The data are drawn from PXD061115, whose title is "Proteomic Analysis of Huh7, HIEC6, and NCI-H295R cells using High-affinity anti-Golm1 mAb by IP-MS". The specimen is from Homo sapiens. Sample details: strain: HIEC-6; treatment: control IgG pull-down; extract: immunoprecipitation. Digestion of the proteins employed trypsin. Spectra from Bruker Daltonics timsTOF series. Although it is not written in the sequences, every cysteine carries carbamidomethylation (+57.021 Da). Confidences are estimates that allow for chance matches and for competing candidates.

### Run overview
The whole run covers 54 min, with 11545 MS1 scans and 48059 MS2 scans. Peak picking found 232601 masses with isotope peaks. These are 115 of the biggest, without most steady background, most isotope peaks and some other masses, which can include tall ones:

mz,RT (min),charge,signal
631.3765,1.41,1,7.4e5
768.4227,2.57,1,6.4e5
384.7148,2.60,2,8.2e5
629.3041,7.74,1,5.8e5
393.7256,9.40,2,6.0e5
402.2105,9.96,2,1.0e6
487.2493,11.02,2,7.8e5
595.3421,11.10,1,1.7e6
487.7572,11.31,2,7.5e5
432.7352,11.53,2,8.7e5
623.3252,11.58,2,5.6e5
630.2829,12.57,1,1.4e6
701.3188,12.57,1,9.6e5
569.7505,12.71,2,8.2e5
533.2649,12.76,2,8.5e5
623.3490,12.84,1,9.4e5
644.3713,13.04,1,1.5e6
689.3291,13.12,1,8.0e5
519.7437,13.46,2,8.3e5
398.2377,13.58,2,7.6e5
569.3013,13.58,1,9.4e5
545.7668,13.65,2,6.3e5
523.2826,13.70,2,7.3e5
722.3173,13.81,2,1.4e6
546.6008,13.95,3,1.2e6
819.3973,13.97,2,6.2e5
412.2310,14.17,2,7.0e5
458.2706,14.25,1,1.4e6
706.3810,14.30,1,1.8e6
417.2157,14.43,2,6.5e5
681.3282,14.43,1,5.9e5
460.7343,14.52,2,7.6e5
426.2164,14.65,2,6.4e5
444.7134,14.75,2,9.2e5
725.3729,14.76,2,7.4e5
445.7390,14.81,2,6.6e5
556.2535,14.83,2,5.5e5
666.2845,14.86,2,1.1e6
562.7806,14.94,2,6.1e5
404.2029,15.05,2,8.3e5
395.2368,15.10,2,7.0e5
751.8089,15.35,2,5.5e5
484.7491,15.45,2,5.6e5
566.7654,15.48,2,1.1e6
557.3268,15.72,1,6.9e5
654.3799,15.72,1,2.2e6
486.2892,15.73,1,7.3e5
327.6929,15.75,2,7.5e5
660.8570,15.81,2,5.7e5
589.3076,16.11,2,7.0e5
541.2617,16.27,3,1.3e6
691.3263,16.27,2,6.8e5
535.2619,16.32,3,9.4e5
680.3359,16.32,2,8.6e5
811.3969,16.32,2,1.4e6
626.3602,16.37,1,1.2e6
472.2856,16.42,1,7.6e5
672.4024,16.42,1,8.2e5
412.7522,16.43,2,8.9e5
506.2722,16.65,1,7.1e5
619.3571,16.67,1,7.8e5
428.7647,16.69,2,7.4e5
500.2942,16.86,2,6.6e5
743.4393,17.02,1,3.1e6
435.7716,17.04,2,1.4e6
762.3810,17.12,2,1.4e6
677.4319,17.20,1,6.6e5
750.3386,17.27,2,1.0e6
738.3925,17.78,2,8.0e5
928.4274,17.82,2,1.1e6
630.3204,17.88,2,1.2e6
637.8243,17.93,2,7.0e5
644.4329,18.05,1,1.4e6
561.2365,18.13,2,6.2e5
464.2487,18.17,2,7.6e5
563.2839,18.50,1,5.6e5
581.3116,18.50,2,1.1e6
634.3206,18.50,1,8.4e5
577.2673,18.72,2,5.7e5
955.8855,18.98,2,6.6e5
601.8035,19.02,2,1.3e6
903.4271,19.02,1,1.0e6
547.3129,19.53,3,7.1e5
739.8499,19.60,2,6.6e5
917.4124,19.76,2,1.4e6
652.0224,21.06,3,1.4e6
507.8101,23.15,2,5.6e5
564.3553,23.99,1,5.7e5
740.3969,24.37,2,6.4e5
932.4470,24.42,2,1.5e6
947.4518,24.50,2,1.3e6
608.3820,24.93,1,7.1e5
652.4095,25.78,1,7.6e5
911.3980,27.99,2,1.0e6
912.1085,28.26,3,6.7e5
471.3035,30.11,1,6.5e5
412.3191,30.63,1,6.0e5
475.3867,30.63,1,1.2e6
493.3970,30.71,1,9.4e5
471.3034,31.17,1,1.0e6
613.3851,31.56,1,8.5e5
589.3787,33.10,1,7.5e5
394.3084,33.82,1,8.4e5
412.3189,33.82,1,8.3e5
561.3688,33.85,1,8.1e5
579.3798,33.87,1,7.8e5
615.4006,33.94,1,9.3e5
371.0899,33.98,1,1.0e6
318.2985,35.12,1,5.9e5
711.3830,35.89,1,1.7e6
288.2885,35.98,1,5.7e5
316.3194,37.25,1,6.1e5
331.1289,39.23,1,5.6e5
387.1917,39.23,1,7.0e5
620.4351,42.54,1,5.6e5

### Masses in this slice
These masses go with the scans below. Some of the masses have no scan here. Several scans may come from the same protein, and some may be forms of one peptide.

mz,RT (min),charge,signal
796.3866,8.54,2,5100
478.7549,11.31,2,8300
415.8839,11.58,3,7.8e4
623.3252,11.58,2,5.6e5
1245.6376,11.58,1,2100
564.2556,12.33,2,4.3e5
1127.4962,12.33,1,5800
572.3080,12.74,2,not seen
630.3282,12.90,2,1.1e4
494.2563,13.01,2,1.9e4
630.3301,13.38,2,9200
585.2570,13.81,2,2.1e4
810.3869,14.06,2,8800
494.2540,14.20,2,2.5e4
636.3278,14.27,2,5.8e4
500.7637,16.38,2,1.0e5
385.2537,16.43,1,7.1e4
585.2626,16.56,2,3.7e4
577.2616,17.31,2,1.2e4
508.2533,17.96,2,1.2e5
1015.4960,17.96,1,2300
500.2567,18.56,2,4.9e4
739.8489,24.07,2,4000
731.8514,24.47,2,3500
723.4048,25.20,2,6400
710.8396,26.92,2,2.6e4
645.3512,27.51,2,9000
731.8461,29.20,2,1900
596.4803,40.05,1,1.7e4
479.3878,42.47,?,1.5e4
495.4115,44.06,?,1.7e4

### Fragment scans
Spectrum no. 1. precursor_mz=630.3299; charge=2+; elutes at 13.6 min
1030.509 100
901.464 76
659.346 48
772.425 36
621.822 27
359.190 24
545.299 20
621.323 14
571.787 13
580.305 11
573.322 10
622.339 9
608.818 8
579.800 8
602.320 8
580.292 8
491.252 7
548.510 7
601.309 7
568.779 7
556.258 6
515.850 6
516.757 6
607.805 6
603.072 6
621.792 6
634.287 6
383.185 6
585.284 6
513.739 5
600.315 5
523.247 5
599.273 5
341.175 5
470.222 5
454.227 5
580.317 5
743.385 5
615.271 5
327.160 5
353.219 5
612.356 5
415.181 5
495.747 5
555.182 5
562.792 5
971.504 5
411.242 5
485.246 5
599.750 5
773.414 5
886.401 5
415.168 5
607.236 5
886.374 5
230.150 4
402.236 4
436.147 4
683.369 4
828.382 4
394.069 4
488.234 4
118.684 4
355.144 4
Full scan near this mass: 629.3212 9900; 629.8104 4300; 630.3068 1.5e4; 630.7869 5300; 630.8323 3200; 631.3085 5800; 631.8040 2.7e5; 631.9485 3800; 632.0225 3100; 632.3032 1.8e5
Matches:
1. TKEEINE[+14.0157]LNR (confidence 0.85)
2. something unlisted (confidence 0.15)
Protein: Keratin, type II cuticular Hb3 (KRT83, P78385) (or a close relative), a common contaminant
Assignments: y8 = 1030.51, y7 = 901.46, y5 = 659.35, y6 = 772.43, precursor-17^2 = 621.82, b3 = 359.19, y4 = 545.30, precursor-18^2 = 621.32, y9^2 13C = 580.31, a5 = 573.32, y9^2 = 579.80, b5 = 601.31, b3-18 = 341.18, b4-18 = 470.22, b8 = 971.50, b2 = 230.15, y3 = 402.24, b4 = 488.23

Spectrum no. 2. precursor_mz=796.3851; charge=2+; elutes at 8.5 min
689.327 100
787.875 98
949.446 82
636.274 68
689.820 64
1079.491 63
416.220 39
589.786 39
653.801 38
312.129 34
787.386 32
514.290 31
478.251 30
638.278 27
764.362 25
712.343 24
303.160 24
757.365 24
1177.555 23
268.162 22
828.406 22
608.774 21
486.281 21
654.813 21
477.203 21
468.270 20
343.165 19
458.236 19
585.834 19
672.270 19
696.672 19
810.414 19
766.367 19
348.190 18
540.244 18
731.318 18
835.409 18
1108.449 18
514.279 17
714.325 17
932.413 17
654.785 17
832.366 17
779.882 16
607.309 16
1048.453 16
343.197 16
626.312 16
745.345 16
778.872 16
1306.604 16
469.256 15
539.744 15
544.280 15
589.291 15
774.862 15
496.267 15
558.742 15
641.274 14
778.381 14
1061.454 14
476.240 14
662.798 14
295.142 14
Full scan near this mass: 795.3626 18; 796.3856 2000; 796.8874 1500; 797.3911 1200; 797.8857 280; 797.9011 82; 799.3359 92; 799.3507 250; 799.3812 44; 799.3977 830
Matches:
1. LTAEVENAKCQNSK (confidence 0.99)
Protein: Keratin, type II cuticular Hb3 (KRT83, P78385) (or a close relative), a common contaminant
Assignments: y12^2 = 689.33, precursor-17^2 = 787.88, y8 = 949.45, y5 = 636.27, y11^2 = 653.80, precursor-18^2 = 787.39, b5 = 514.29, y6 = 764.36, b7 = 757.37, y10 = 1177.56, b3-18 = 268.16, b8 = 828.41, y4-18 = 458.24, b8-18 = 810.41, y3 = 348.19, y9^2 13C = 540.24, y7 = 835.41, b13-18^2 = 714.33, y8-17 = 932.41, y11 = 1306.60, y9^2 = 539.74, y10^2 = 589.29, b5-18 = 496.27, y9-17 = 1061.45, y4 = 476.24

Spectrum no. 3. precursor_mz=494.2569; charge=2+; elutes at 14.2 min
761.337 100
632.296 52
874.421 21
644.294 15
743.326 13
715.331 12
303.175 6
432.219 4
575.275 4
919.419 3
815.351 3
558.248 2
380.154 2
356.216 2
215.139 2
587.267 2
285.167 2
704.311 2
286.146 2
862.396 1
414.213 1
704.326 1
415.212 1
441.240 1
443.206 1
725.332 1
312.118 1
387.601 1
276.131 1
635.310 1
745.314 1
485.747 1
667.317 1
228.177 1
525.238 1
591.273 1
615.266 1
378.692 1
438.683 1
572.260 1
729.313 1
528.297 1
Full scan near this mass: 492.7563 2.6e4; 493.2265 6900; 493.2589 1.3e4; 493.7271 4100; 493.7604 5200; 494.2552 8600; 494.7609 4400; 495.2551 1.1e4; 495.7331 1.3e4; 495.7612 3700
Matches:
1. LLEGE[+14.0157]EQR (confidence 0.90)
Protein: Keratin, type II cuticular Hb3 (KRT83, P78385) (or a close relative), a common contaminant
Assignments: y6 = 761.34, y5 = 632.30, y7 = 874.42, y6-18 = 743.33, y2 = 303.18, y3 = 432.22, y4 = 575.28, y4-17 = 558.25, b3 = 356.22, y2-18 = 285.17, y2-17 = 286.15, precursor-17^2 = 485.75, y5-17 = 615.27

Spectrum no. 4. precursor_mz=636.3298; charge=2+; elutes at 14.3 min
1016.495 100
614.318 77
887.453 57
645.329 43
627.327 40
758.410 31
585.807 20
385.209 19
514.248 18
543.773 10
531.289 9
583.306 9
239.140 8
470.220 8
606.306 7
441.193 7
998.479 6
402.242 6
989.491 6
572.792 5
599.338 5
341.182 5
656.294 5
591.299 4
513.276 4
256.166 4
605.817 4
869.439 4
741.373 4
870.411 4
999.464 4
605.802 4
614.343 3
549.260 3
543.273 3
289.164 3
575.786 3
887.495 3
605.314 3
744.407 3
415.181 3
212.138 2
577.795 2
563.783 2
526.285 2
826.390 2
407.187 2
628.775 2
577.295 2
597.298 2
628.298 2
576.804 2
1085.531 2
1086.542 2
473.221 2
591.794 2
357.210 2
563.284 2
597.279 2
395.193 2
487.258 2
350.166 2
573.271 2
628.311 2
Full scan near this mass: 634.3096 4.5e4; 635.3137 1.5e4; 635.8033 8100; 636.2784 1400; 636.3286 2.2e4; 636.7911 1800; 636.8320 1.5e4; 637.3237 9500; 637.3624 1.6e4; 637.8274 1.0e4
Matches:
1. [+26.0157]-TKEEINELNR (confidence 0.85)
2. something unlisted (confidence 0.15)
Protein: Keratin, type II cuticular Hb3 (KRT83, P78385) (or a close relative), a common contaminant
Assignments: y8 = 1016.50, y7 = 887.45, y5 = 645.33, b5 = 627.33, y6 = 758.41, b3 = 385.21, b4 = 514.25, y4 = 531.29, b2-17 = 239.14, y8-18 = 998.48, y3 = 402.24, y9^2 = 572.79, a5 = 599.34, y4-18 = 513.28, b2 = 256.17, y7-18 = 869.44, b6 = 741.37, b7 = 870.41, y8-17 = 999.46, y2 = 289.16, y9-18^2 = 563.78, a3 = 357.21, y5-17 = 628.31

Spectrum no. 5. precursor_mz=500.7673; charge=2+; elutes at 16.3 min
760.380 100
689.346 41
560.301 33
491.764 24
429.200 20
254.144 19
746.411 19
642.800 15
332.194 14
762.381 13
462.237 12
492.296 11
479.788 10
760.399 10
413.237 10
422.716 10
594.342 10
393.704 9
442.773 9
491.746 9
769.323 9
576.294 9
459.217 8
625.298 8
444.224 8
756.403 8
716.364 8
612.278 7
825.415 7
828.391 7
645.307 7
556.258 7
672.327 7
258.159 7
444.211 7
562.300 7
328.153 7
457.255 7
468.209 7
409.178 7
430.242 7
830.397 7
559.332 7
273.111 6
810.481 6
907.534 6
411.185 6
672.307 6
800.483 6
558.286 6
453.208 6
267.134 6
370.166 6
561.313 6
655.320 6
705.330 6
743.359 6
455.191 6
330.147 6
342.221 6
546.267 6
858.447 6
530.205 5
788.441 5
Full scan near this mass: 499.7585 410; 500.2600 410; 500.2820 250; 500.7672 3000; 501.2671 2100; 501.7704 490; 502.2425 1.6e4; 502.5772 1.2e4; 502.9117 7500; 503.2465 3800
Matches:
1. [+26.0157]-LTAEVENAK (confidence 0.85)
2. something unlisted (confidence 0.15)
Protein: Keratin, type II cuticular Hb3 (KRT83, P78385) (or a close relative), a common contaminant
Assignments: y7 = 760.38, y6 = 689.35, y5 = 560.30, precursor-18^2 = 491.76, AEVE internal = 429.20, y3 = 332.19, y6-17 = 672.33, y4-17 = 444.21, y7-17 = 743.36

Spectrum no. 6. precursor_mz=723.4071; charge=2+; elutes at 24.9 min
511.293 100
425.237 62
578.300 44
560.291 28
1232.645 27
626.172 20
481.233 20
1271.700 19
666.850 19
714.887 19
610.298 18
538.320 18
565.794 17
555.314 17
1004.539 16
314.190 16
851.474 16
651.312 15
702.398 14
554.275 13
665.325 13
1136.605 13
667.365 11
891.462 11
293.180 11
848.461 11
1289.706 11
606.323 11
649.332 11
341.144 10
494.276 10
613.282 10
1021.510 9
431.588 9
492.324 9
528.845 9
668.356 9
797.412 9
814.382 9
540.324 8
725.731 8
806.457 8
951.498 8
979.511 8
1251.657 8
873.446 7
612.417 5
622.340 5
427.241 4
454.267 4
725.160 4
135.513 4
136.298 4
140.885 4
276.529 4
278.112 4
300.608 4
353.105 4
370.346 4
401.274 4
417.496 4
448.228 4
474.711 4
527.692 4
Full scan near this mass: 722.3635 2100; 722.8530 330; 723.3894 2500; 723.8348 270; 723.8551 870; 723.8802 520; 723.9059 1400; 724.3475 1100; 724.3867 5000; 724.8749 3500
Matches:
1. [+26.0157]-LGLDIEIATYRR (confidence 0.90)
Protein: Keratin, type II cuticular Hb3 (KRT83, P78385) (or a close relative), a common contaminant
Assignments: y8^2 = 511.29, b4 = 425.24, y4-17 = 578.30, y9-17^2 = 560.29, y10-17 = 1232.65, b11 = 1271.70, precursor-17^2 = 714.89, b5 = 538.32, y8-17 = 1004.54, y2-17 = 314.19, b8 = 851.47, y9 = 1136.61, b6 = 667.37, y7-17 = 891.46, y11-17 = 1289.71, y5-17 = 649.33, y3 = 494.28

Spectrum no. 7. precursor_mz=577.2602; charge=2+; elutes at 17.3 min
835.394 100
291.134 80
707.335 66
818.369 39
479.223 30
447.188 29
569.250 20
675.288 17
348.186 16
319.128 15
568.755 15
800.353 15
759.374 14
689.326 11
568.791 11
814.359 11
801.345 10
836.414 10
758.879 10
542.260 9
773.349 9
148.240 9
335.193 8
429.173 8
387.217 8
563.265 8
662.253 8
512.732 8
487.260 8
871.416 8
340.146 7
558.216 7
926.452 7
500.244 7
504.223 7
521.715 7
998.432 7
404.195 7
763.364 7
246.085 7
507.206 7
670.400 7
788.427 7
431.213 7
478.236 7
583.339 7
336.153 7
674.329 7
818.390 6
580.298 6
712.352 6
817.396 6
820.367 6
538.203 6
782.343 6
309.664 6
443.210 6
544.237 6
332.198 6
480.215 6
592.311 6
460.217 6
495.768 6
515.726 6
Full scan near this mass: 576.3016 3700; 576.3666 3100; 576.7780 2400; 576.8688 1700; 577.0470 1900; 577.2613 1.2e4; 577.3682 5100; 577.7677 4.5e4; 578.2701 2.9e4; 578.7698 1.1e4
Matches:
1. [+26.0157]-EYQEVMNSK (confidence 0.85)
2. something unlisted (confidence 0.15)
Protein: Keratin, type II cuticular Hb3 (KRT83, P78385) (or a close relative), a common contaminant
Assignments: y7 = 835.39, a2 = 291.13, y6 = 707.34, y7-17 = 818.37, y4 = 479.22, b3 = 447.19, b5 = 675.29, y3 = 348.19, b2 = 319.13, precursor-17^2 = 568.76, y6-18 = 689.33, b3-18 = 429.17, b4-18 = 558.22

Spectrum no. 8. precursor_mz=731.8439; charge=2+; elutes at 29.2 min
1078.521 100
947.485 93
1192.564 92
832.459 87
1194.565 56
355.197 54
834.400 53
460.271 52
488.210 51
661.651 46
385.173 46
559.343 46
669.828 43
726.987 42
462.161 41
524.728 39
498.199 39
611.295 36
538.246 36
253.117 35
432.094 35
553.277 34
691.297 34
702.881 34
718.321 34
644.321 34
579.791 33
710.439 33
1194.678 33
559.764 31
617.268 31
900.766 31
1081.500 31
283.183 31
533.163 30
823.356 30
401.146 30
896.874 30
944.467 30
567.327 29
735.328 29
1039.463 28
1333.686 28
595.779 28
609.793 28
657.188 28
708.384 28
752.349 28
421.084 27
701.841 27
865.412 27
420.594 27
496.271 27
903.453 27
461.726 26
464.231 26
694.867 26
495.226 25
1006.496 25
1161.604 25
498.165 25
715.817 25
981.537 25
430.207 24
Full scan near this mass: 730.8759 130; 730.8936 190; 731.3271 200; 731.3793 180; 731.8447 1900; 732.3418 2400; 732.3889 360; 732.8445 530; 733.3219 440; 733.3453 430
Matches:
1. [+42.0106]-DLNMDCIVAEIK (confidence 0.80)
2. something unlisted (confidence 0.20)
Protein: Keratin, type II cuticular Hb3 (KRT83, P78385) (or a close relative), a common contaminant, if the peptide is right
Assignments: y9 = 1078.52, y8 = 947.49, y10 = 1192.56, y7 = 832.46, y4 = 460.27, b3 = 385.17, y5 = 559.34, b4-18 = 498.20, b2-18 = 253.12, y11-18^2 = 644.32

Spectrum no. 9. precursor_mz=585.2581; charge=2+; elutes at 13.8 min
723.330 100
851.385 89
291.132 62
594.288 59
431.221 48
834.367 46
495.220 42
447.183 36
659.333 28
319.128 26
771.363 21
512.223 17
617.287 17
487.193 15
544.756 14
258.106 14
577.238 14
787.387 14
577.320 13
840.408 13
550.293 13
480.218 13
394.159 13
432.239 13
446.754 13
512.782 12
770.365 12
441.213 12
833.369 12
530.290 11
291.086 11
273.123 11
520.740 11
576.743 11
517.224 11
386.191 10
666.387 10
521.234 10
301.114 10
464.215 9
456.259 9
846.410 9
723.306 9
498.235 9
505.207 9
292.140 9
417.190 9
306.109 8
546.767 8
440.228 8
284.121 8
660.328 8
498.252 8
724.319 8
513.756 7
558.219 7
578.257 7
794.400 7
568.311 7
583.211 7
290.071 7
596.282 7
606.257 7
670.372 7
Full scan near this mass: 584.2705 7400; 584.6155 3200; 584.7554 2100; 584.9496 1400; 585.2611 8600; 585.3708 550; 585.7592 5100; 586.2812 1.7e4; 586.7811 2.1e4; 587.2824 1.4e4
Relative to scan 7, this peptide measures about 16.00 Da heavier. Recurring here: that scan's b2 and b3. Moved by the same mass: scan 7's y4 to 495.22, y6 to 723.33, y7 to 851.39.
Matches:
1. [+26.0157]-EYQEVM[+15.9949]NSK (confidence 0.80)
2. something unlisted (confidence 0.20)
Protein: Keratin, type II cuticular Hb3 (KRT83, P78385) (or a close relative), a common contaminant, if the peptide is right
Assignments: y6 = 723.33, y7 = 851.39, a2 = 291.13, y5 = 594.29, y4-64 = 431.22, y7-17 = 834.37, y4 = 495.22, b3 = 447.18, y6-64 = 659.33, b2 = 319.13, QE internal = 258.11, y7-64 = 787.39, y7-18 = 833.37, y5-64 = 530.29, precursor-17^2 = 576.74, b2-18 = 301.11, y7-18^2 = 417.19, b4-18 = 558.22

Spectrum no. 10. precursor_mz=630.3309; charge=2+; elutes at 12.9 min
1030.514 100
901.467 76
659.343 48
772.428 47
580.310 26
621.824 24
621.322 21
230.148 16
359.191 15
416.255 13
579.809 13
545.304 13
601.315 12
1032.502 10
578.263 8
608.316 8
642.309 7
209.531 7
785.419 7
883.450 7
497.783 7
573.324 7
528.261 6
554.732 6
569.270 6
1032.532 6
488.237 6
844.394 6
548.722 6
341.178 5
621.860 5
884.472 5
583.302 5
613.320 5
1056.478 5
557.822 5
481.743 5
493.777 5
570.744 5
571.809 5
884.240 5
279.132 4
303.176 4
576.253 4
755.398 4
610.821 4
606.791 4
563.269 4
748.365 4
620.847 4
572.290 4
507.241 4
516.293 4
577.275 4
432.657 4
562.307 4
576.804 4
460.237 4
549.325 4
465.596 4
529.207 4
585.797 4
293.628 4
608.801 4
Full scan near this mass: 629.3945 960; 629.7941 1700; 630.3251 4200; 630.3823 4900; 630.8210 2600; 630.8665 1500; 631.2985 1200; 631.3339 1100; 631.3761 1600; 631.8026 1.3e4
The same precursor as scan 1. A modification may sit on another residue here, which would move the fragments between the two sites. The peaks in common include that scan's b4, b5, y4, y5, y6, y7, y8 and y9^2.
Matches:
1. TKEEINELNR[+14.0157] (confidence 0.85)
2. something unlisted (confidence 0.15)
Protein: Keratin, type II cuticular Hb3 (KRT83, P78385) (or a close relative), a common contaminant
Assignments: y8 = 1030.51, y7 = 901.47, y5 = 659.34, y6 = 772.43, precursor-17^2 = 621.82, precursor-18^2 = 621.32, b2 = 230.15, b3 = 359.19, y3 = 416.26, y9^2 = 579.81, y4 = 545.30, b5 = 601.32, y5-17 = 642.31, y7-18 = 883.45, a5 = 573.32, b4 = 488.24, b7 = 844.39, b3-18 = 341.18, b5-18 = 583.30, y2 = 303.18, y6-17 = 755.40, y8-17^2 = 507.24, a4 = 460.24

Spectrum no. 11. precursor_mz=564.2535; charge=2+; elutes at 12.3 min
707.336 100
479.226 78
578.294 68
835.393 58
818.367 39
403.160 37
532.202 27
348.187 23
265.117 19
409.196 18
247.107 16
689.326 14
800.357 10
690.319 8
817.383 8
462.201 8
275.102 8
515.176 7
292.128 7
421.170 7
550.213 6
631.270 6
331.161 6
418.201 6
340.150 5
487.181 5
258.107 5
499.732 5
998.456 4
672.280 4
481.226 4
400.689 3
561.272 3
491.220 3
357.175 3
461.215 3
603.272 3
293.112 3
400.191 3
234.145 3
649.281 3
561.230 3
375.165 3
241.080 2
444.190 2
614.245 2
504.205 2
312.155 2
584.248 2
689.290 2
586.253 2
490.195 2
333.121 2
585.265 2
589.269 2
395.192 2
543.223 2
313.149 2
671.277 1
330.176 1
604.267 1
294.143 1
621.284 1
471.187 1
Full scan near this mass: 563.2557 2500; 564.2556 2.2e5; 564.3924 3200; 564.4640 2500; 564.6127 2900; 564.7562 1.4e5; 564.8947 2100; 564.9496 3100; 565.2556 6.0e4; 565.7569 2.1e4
Against scan 7, this peptide measures about 26.01 Da lighter. Recurring here: scan 7's y3, y4, y6 and y7. Moved by the same mass: that scan's b2 to 293.11, b3 to 421.17, b5 to 649.28.
Matches:
1. EYQEVMNSK (confidence 0.99)
Protein: Keratin, type II cuticular Hb3 (KRT83, P78385) (or a close relative), a common contaminant
Assignments: y6 = 707.34, y4 = 479.23, y5 = 578.29, y7 = 835.39, y7-17 = 818.37, b3-18 = 403.16, b4-18 = 532.20, y3 = 348.19, a2 = 265.12, y7-18^2 = 409.20, y6-18 = 689.33, y7-18 = 817.38, y4-17 = 462.20, b2-18 = 275.10, YQ internal = 292.13, b3 = 421.17, b4 = 550.21, b5-18 = 631.27, y3-17 = 331.16, y7^2 = 418.20, QE internal = 258.11, y8^2 = 499.73, y8 = 998.46, y5-17 = 561.27, y8-17^2 = 491.22, QEV internal = 357.18, y4-18 = 461.22, b2 = 293.11, y2 = 234.15, b5 = 649.28, MNS internal = 333.12, y3-18 = 330.18, a5 = 621.28

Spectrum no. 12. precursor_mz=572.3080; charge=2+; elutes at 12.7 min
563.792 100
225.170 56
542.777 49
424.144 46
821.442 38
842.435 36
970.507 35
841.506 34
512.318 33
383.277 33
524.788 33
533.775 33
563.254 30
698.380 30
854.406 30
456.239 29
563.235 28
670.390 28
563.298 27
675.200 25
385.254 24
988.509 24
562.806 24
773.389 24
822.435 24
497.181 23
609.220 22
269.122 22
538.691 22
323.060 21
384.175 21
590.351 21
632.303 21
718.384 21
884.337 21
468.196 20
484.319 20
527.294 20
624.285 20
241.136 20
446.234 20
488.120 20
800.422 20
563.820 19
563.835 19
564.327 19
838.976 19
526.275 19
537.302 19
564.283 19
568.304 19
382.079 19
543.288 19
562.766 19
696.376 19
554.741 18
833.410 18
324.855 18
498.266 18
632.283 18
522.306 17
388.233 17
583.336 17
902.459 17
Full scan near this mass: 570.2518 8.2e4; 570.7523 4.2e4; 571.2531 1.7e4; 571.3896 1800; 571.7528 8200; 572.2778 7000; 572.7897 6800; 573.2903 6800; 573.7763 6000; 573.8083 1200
Matches: none found

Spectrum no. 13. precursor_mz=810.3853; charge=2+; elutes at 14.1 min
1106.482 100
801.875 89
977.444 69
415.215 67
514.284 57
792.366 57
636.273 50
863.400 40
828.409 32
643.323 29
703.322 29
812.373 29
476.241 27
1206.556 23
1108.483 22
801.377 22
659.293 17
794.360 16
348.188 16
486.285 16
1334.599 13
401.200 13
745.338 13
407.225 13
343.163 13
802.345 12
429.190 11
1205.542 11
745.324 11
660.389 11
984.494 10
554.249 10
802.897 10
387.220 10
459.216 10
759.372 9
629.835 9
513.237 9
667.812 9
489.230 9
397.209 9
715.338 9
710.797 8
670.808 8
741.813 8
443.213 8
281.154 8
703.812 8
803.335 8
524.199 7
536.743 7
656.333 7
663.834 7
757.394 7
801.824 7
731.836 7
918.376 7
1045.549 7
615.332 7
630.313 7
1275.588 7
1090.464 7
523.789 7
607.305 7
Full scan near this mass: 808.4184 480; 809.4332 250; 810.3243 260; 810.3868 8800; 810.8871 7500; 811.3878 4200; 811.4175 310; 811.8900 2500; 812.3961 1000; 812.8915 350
Against scan 2, the neutral mass is about 28.00 Da heavier. The peaks in common include that scan's b5, b8, y3, y4 and y5. Shifted by that mass: scan 2's y6 to 792.37, y7 to 863.40, y8 to 977.44, y10 to 1205.54, y11 to 1334.60.
Matches:
1. LTAEVENAK[+27.9949]CQNSK (confidence 0.90)
Protein: Keratin, type II cuticular Hb3 (KRT83, P78385) (or a close relative), a common contaminant
Assignments: y9 = 1106.48, precursor-17^2 = 801.88, y8 = 977.44, b4 = 415.22, b5 = 514.28, y6 = 792.37, y5 = 636.27, y7 = 863.40, b8 = 828.41, b6 = 643.32, y12^2 = 703.32, y4 = 476.24, precursor-18^2 = 801.38, y11-17^2 = 659.29, y3 = 348.19, y11 = 1334.60, TAEV internal = 401.20, y13-17^2 = 745.34, y10 = 1205.54, b9 = 984.49, a4 = 387.22, y4-17 = 459.22, y11^2 = 667.81, y8^2 = 489.23, b4-18 = 397.21, a6 = 615.33

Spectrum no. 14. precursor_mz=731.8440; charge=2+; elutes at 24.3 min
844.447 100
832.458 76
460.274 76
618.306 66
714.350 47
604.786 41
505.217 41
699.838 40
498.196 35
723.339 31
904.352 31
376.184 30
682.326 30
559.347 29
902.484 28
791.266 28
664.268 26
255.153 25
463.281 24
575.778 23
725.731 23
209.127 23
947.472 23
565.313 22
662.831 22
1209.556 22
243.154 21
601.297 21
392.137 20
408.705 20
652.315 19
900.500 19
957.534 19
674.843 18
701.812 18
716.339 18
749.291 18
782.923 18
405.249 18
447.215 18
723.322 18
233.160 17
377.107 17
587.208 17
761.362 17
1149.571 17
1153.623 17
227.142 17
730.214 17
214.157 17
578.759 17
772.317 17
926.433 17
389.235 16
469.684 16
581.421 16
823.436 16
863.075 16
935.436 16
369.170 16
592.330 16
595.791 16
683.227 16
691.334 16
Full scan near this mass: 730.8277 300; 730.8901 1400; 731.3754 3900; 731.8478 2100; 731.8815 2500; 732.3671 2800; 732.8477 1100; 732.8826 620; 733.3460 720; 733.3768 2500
Matches:
1. [+26.0157]-DLNM[+15.9949]DCIVAEIK (confidence 0.85)
2. something unlisted (confidence 0.15)
Protein: Keratin, type II cuticular Hb3 (KRT83, P78385) (or a close relative), a common contaminant
Assignments: y7 = 832.46, y4 = 460.27, y10^2 = 604.79, b4-18 = 498.20, precursor-17^2 = 723.34, b7 = 904.35, y5 = 559.35, b6 = 791.27, y8 = 947.47, y11-18^2 = 652.32, a2 = 227.14, y3 = 389.24, b3 = 369.17, y10-18^2 = 595.79

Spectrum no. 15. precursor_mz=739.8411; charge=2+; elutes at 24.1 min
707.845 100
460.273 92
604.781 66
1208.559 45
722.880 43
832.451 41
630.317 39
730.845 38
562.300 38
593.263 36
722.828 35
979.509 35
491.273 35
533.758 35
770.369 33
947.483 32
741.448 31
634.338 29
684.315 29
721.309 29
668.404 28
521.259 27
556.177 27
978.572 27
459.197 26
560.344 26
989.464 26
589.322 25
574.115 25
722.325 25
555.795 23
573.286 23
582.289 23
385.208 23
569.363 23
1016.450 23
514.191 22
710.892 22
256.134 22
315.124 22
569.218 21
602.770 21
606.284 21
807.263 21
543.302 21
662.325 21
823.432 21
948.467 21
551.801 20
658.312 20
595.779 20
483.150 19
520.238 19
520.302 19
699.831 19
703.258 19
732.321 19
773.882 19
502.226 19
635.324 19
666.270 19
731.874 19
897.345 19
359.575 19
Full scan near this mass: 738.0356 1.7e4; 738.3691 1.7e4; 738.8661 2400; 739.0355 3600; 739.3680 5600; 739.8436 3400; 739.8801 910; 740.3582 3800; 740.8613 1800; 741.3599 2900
Matches: unknown

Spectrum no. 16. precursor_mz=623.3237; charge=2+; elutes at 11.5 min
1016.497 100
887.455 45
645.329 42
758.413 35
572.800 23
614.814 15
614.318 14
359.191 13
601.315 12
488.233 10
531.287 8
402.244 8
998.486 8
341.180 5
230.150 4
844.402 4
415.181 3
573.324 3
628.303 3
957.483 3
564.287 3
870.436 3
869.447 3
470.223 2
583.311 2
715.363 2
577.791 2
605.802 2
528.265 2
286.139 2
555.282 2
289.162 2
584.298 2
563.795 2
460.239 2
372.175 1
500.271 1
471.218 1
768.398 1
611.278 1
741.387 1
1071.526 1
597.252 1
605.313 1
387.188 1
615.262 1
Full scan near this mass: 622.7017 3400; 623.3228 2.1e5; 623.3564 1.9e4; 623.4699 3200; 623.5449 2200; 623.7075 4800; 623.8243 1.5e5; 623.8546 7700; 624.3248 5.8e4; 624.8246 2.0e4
Against scan 1, this peptide measures about 14.01 Da lighter. The peaks in common include that scan's b2, b3, b4, b5 and y3. Moved by the same mass: that scan's b8 to 957.48, y4 to 531.29, y5 to 645.33, y6 to 758.41, y7 to 887.46.
Matches:
1. TKEEINELNR (confidence 0.99)
Protein: Keratin, type II cuticular Hb3 (KRT83, P78385) (or a close relative), a common contaminant
Assignments: y8 = 1016.50, y7 = 887.46, y5 = 645.33, y6 = 758.41, y9^2 = 572.80, precursor-17^2 = 614.81, precursor-18^2 = 614.32, b3 = 359.19, b5 = 601.32, b4 = 488.23, y4 = 531.29, y3 = 402.24, y8-18 = 998.49, b3-18 = 341.18, b2 = 230.15, b7 = 844.40, a5 = 573.32, y5-17 = 628.30, b8 = 957.48, y9-17^2 = 564.29, y7-17 = 870.44, y7-18 = 869.45, b4-18 = 470.22, b5-18 = 583.31, b6 = 715.36, y2 = 289.16, y9-18^2 = 563.80, a4 = 460.24, EEI internal = 372.18, KEEI internal = 500.27, NELN internal = 471.22, y6-17 = 741.39, b9 = 1071.53, KEE internal = 387.19

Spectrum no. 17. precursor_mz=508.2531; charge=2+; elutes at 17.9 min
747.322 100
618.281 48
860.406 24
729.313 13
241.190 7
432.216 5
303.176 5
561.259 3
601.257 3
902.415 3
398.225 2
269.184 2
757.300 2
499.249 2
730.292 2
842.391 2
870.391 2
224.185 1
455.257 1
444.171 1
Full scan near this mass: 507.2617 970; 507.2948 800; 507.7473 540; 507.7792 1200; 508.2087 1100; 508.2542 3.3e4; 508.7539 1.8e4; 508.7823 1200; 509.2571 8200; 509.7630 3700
Matches:
1. [+42.0106]-LLEGEEQR (confidence 0.85)
2. something unlisted (confidence 0.15)
Protein: Keratin, type II cuticular Hb3 (KRT83, P78385) (or a close relative), a common contaminant
Assignments: y6 = 747.32, y5 = 618.28, y7 = 860.41, y6-18 = 729.31, a2 = 241.19, y3 = 432.22, y2 = 303.18, y4 = 561.26, y5-17 = 601.26, b3 = 398.23, b2 = 269.18, precursor-18^2 = 499.25, y6-17 = 730.29, y7-18 = 842.39, GEEQ internal = 444.17

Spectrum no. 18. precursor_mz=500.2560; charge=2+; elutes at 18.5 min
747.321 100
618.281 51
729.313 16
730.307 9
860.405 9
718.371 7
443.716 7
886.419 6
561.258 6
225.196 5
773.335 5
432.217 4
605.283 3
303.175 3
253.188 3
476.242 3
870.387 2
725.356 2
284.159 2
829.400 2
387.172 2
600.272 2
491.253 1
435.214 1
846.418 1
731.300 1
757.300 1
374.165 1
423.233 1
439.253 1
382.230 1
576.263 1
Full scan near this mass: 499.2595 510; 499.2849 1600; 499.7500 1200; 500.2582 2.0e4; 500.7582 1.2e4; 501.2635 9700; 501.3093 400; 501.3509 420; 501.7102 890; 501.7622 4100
Relative to scan 17, this peptide measures about 15.99 Da lighter. Shared peaks include scan 17's y2, y3, y4, y5, y6 and y7. Shifted by that mass: that scan's b2 to 253.19, b3 to 382.23.
Matches:
1. [+26.0157]-LLEGEEQR (confidence 0.75)
2. something unlisted (confidence 0.25)
Protein: Keratin, type II cuticular Hb3 (KRT83, P78385) (or a close relative), a common contaminant, if the peptide is right
Assignments: y6 = 747.32, y5 = 618.28, y6-18 = 729.31, y7 = 860.41, y4 = 561.26, a2 = 225.20, y3 = 432.22, y2 = 303.18, b2 = 253.19, y5-18 = 600.27, precursor-18^2 = 491.25, y6^2 = 374.17, b4 = 439.25, b3 = 382.23

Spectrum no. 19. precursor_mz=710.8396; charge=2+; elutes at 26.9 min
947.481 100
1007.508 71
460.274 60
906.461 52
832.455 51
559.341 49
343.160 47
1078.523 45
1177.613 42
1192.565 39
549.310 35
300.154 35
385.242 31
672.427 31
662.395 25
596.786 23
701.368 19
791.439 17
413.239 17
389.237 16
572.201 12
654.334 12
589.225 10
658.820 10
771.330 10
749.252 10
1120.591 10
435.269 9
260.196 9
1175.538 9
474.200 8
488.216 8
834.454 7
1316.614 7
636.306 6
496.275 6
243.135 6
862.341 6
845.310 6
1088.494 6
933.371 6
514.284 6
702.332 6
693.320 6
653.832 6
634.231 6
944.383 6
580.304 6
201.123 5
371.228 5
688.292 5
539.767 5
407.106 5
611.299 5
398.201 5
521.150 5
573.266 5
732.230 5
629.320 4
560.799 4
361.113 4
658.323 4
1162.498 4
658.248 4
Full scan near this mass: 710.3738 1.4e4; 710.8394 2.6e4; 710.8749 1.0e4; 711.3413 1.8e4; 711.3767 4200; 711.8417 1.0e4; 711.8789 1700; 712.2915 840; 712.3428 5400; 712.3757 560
Against scan 14, the neutral mass is about 42.01 Da lighter. Shared peaks include that scan's y3, y4, y5, y7 and y8. Shifted by that mass: scan 14's b6 to 749.25, b7 to 862.34.
Matches:
1. DLNMDCIVAEIK (confidence 0.99)
Protein: Keratin, type II cuticular Hb3 (KRT83, P78385) (or a close relative), a common contaminant
Assignments: y8 = 947.48, y4 = 460.27, y7 = 832.46, y5 = 559.34, b3 = 343.16, y9 = 1078.52, y10 = 1192.57, y6 = 672.43, y10^2 = 596.79, y3 = 389.24, b5-17 = 572.20, b5 = 589.23, b6 = 749.25, y2 = 260.20, y10-17 = 1175.54, b4 = 474.20, DCIV internal = 488.22, b7 = 862.34, b7-17 = 845.31, precursor-17^2 = 702.33, b8-17 = 944.38, a2 = 201.12, y3-18 = 371.23, y9^2 = 539.77, MDC internal = 407.11, b6-17 = 732.23, NMD internal = 361.11
Probably mixed in: LEGLTDEINFLR, charge 2, m/z 710.37; its peaks: b2 = 243.14, b3 = 300.15, b4 = 413.24, y3 = 435.27, b5 = 514.28, y4 = 549.31, y5 = 662.40, y6 = 791.44, y7 = 906.46, y8 = 1007.51, y9 = 1120.59, y10 = 1177.61

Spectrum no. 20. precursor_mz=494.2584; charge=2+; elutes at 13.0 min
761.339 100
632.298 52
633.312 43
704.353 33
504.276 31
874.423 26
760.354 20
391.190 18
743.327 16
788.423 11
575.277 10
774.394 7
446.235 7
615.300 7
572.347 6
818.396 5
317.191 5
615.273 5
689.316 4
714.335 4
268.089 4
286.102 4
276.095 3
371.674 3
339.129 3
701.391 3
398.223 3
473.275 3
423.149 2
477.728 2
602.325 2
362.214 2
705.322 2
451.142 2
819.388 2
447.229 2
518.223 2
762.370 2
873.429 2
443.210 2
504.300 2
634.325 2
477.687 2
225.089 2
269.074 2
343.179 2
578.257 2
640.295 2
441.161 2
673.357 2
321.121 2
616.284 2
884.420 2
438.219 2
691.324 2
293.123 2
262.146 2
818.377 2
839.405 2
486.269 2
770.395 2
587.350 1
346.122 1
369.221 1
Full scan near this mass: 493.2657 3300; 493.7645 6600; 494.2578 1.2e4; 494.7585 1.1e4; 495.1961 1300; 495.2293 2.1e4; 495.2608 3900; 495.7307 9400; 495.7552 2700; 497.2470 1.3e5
Same precursor as scan 3. A modification may sit on another residue here, which would move the fragments between the two sites. Shared peaks include that scan's y4, y5, y6 and y7.
Matches:
1. LLEGEEQR[+14.0157] (confidence 0.65)
2. LLEGEE[+14.0157]QR (confidence 0.25)
The peaks do not settle the modification site.
Protein: Keratin, type II cuticular Hb3 (KRT83, P78385) (or a close relative), a common contaminant
Assignments (first sequence): y6 = 761.34, y5 = 632.30, y7 = 874.42, y6-18 = 743.33, y4 = 575.28, y3 = 446.24, y2 = 317.19, y5-17 = 615.27

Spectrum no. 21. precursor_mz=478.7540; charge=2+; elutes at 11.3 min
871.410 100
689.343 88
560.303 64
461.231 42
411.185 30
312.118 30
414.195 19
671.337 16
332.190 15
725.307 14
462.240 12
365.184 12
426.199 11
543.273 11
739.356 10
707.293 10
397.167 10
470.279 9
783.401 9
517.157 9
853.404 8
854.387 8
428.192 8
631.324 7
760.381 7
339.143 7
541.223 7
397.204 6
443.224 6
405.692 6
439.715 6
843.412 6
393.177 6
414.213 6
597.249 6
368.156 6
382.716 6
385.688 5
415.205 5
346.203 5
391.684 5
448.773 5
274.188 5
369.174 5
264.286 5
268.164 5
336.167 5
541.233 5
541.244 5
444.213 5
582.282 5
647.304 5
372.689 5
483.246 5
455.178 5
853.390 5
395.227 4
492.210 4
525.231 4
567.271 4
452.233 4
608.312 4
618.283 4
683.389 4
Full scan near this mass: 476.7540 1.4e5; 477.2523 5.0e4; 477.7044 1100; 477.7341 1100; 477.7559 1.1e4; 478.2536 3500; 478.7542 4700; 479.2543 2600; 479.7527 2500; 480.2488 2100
Against scan 5, the neutral mass is about 44.03 Da lighter. The peaks in common include that scan's y3, y5, y6 and y7.
Matches:
1. LT[-18.0106]AEVENAK (confidence 0.90)
Protein: Keratin, type II cuticular Hb3 (KRT83, P78385) (or a close relative), a common contaminant
Assignments: y6 = 689.34, y5 = 560.30, y4 = 461.23, VENA internal = 414.20, y6-18 = 671.34, y3 = 332.19, y5-17 = 543.27, b7 = 739.36, y7 = 760.38, b4 = 397.20, y4-18 = 443.22, y8 = 843.41, b3 = 268.16, y6-18^2 = 336.17

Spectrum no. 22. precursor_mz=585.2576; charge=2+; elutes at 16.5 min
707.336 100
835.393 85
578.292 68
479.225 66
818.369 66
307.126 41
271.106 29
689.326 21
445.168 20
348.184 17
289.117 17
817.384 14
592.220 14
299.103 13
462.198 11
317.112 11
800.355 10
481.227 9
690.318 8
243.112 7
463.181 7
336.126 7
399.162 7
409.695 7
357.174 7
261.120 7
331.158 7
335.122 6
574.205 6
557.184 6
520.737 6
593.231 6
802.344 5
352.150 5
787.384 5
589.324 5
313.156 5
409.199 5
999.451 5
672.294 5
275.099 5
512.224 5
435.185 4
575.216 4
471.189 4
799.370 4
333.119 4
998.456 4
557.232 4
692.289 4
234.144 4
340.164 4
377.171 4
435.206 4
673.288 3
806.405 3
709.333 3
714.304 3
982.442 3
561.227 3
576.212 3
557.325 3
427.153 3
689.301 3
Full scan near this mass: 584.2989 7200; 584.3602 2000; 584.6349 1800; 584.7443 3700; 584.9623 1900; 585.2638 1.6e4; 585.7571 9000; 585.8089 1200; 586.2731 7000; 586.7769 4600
Against scan 11, this peptide measures about 42.01 Da heavier. Recurring here: that scan's y2, y3, y4, y5, y6, y7 and y8. Shifted by that mass: scan 11's b2 to 335.12, b3 to 463.18, b4 to 592.22.
Matches:
1. [+42.0106]-EYQEVMNSK (confidence 0.80)
2. something unlisted (confidence 0.20)
Protein: Keratin, type II cuticular Hb3 (KRT83, P78385) (or a close relative), a common contaminant, if the peptide is right
Assignments: y6 = 707.34, y7 = 835.39, y5 = 578.29, y4 = 479.23, y7-17 = 818.37, a2 = 307.13, y6-18 = 689.33, b3-18 = 445.17, y3 = 348.18, y7-18 = 817.38, b4 = 592.22, y4-17 = 462.20, b2-18 = 317.11, b3 = 463.18, QEV internal = 357.17, y3-17 = 331.16, b2 = 335.12, b4-18 = 574.21, y7-18^2 = 409.20, a3 = 435.19, MNS internal = 333.12, y8 = 998.46, y2 = 234.14

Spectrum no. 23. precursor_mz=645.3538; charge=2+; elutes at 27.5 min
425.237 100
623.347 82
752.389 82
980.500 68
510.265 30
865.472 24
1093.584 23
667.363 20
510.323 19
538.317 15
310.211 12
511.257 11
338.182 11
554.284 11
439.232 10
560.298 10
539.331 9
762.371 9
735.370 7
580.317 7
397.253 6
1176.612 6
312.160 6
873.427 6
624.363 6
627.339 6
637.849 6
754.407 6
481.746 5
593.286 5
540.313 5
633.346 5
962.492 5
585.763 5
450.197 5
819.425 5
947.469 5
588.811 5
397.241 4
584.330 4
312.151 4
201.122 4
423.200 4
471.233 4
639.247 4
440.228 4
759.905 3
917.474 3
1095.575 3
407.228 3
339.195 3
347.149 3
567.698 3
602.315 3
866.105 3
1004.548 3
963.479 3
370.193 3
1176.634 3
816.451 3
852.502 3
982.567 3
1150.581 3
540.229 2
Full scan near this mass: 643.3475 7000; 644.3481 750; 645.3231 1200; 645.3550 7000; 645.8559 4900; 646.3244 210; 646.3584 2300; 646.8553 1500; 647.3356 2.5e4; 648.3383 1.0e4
Matches: unknown

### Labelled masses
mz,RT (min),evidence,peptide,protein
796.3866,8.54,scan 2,LTAEVENAKCQNSK,"KRT83 (or a close relative), a contaminant"
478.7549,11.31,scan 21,LT[-18.0106]AEVENAK,"KRT83 (or a close relative), a contaminant"
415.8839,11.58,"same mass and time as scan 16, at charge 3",TKEEINELNR,"KRT83 (or a close relative), a contaminant"
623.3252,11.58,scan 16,TKEEINELNR,"KRT83 (or a close relative), a contaminant"
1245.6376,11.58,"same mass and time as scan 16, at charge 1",TKEEINELNR,"KRT83 (or a close relative), a contaminant"
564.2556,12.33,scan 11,EYQEVMNSK,"KRT83 (or a close relative), a contaminant"
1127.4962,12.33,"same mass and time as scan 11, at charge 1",EYQEVMNSK,"KRT83 (or a close relative), a contaminant"
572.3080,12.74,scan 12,unlabelled,-
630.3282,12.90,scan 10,TKEEINELNR[+14.0157],"KRT83 (or a close relative), a contaminant"
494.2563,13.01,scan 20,LLEGEEQR[+14.0157] (site uncertain),"KRT83 (or a close relative), a contaminant"
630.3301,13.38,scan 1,TKEEINE[+14.0157]LNR,"KRT83 (or a close relative), a contaminant"
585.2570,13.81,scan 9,[+26.0157]-EYQEVM[+15.9949]NSK (uncertain),"KRT83 (or a close relative), a contaminant, if the peptide is right"
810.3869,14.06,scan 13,LTAEVENAK[+27.9949]CQNSK,"KRT83 (or a close relative), a contaminant"
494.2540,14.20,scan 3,LLEGE[+14.0157]EQR,"KRT83 (or a close relative), a contaminant"
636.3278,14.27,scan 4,[+26.0157]-TKEEINELNR,"KRT83 (or a close relative), a contaminant"
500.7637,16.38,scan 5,[+26.0157]-LTAEVENAK,"KRT83 (or a close relative), a contaminant"
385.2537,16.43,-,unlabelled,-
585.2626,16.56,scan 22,[+42.0106]-EYQEVMNSK (uncertain),"KRT83 (or a close relative), a contaminant, if the peptide is right"
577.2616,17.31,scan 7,[+26.0157]-EYQEVMNSK,"KRT83 (or a close relative), a contaminant"
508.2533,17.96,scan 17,[+42.0106]-LLEGEEQR,"KRT83 (or a close relative), a contaminant"
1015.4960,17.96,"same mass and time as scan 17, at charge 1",[+42.0106]-LLEGEEQR,"KRT83 (or a close relative), a contaminant"
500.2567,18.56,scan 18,[+26.0157]-LLEGEEQR (uncertain),"KRT83 (or a close relative), a contaminant, if the peptide is right"
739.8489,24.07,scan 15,unlabelled,-
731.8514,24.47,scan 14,[+26.0157]-DLNM[+15.9949]DCIVAEIK,"KRT83 (or a close relative), a contaminant"
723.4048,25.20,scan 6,[+26.0157]-LGLDIEIATYRR,"KRT83 (or a close relative), a contaminant"
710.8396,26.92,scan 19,DLNMDCIVAEIK,"KRT83 (or a close relative), a contaminant"
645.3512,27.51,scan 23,unlabelled,-
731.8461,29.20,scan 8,[+42.0106]-DLNMDCIVAEIK (uncertain),"KRT83 (or a close relative), a contaminant, if the peptide is right"
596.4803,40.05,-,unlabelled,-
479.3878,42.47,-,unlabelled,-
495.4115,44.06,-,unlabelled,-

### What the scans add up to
- Scans 1, 2, 3, 4, 5, 6, 7, 10, 11, 13, 14, 16, 17, 19, 20 and 21: 7 peptides of Keratin, type II cuticular Hb3 (KRT83, P78385), a common contaminant. These scans cover residues 273-284, 323-332, 337-350 and 393-421 of its 493 residues. 6 of the peptides could also come from a close relative. Scans 8, 9, 18 and 22 may belong here too.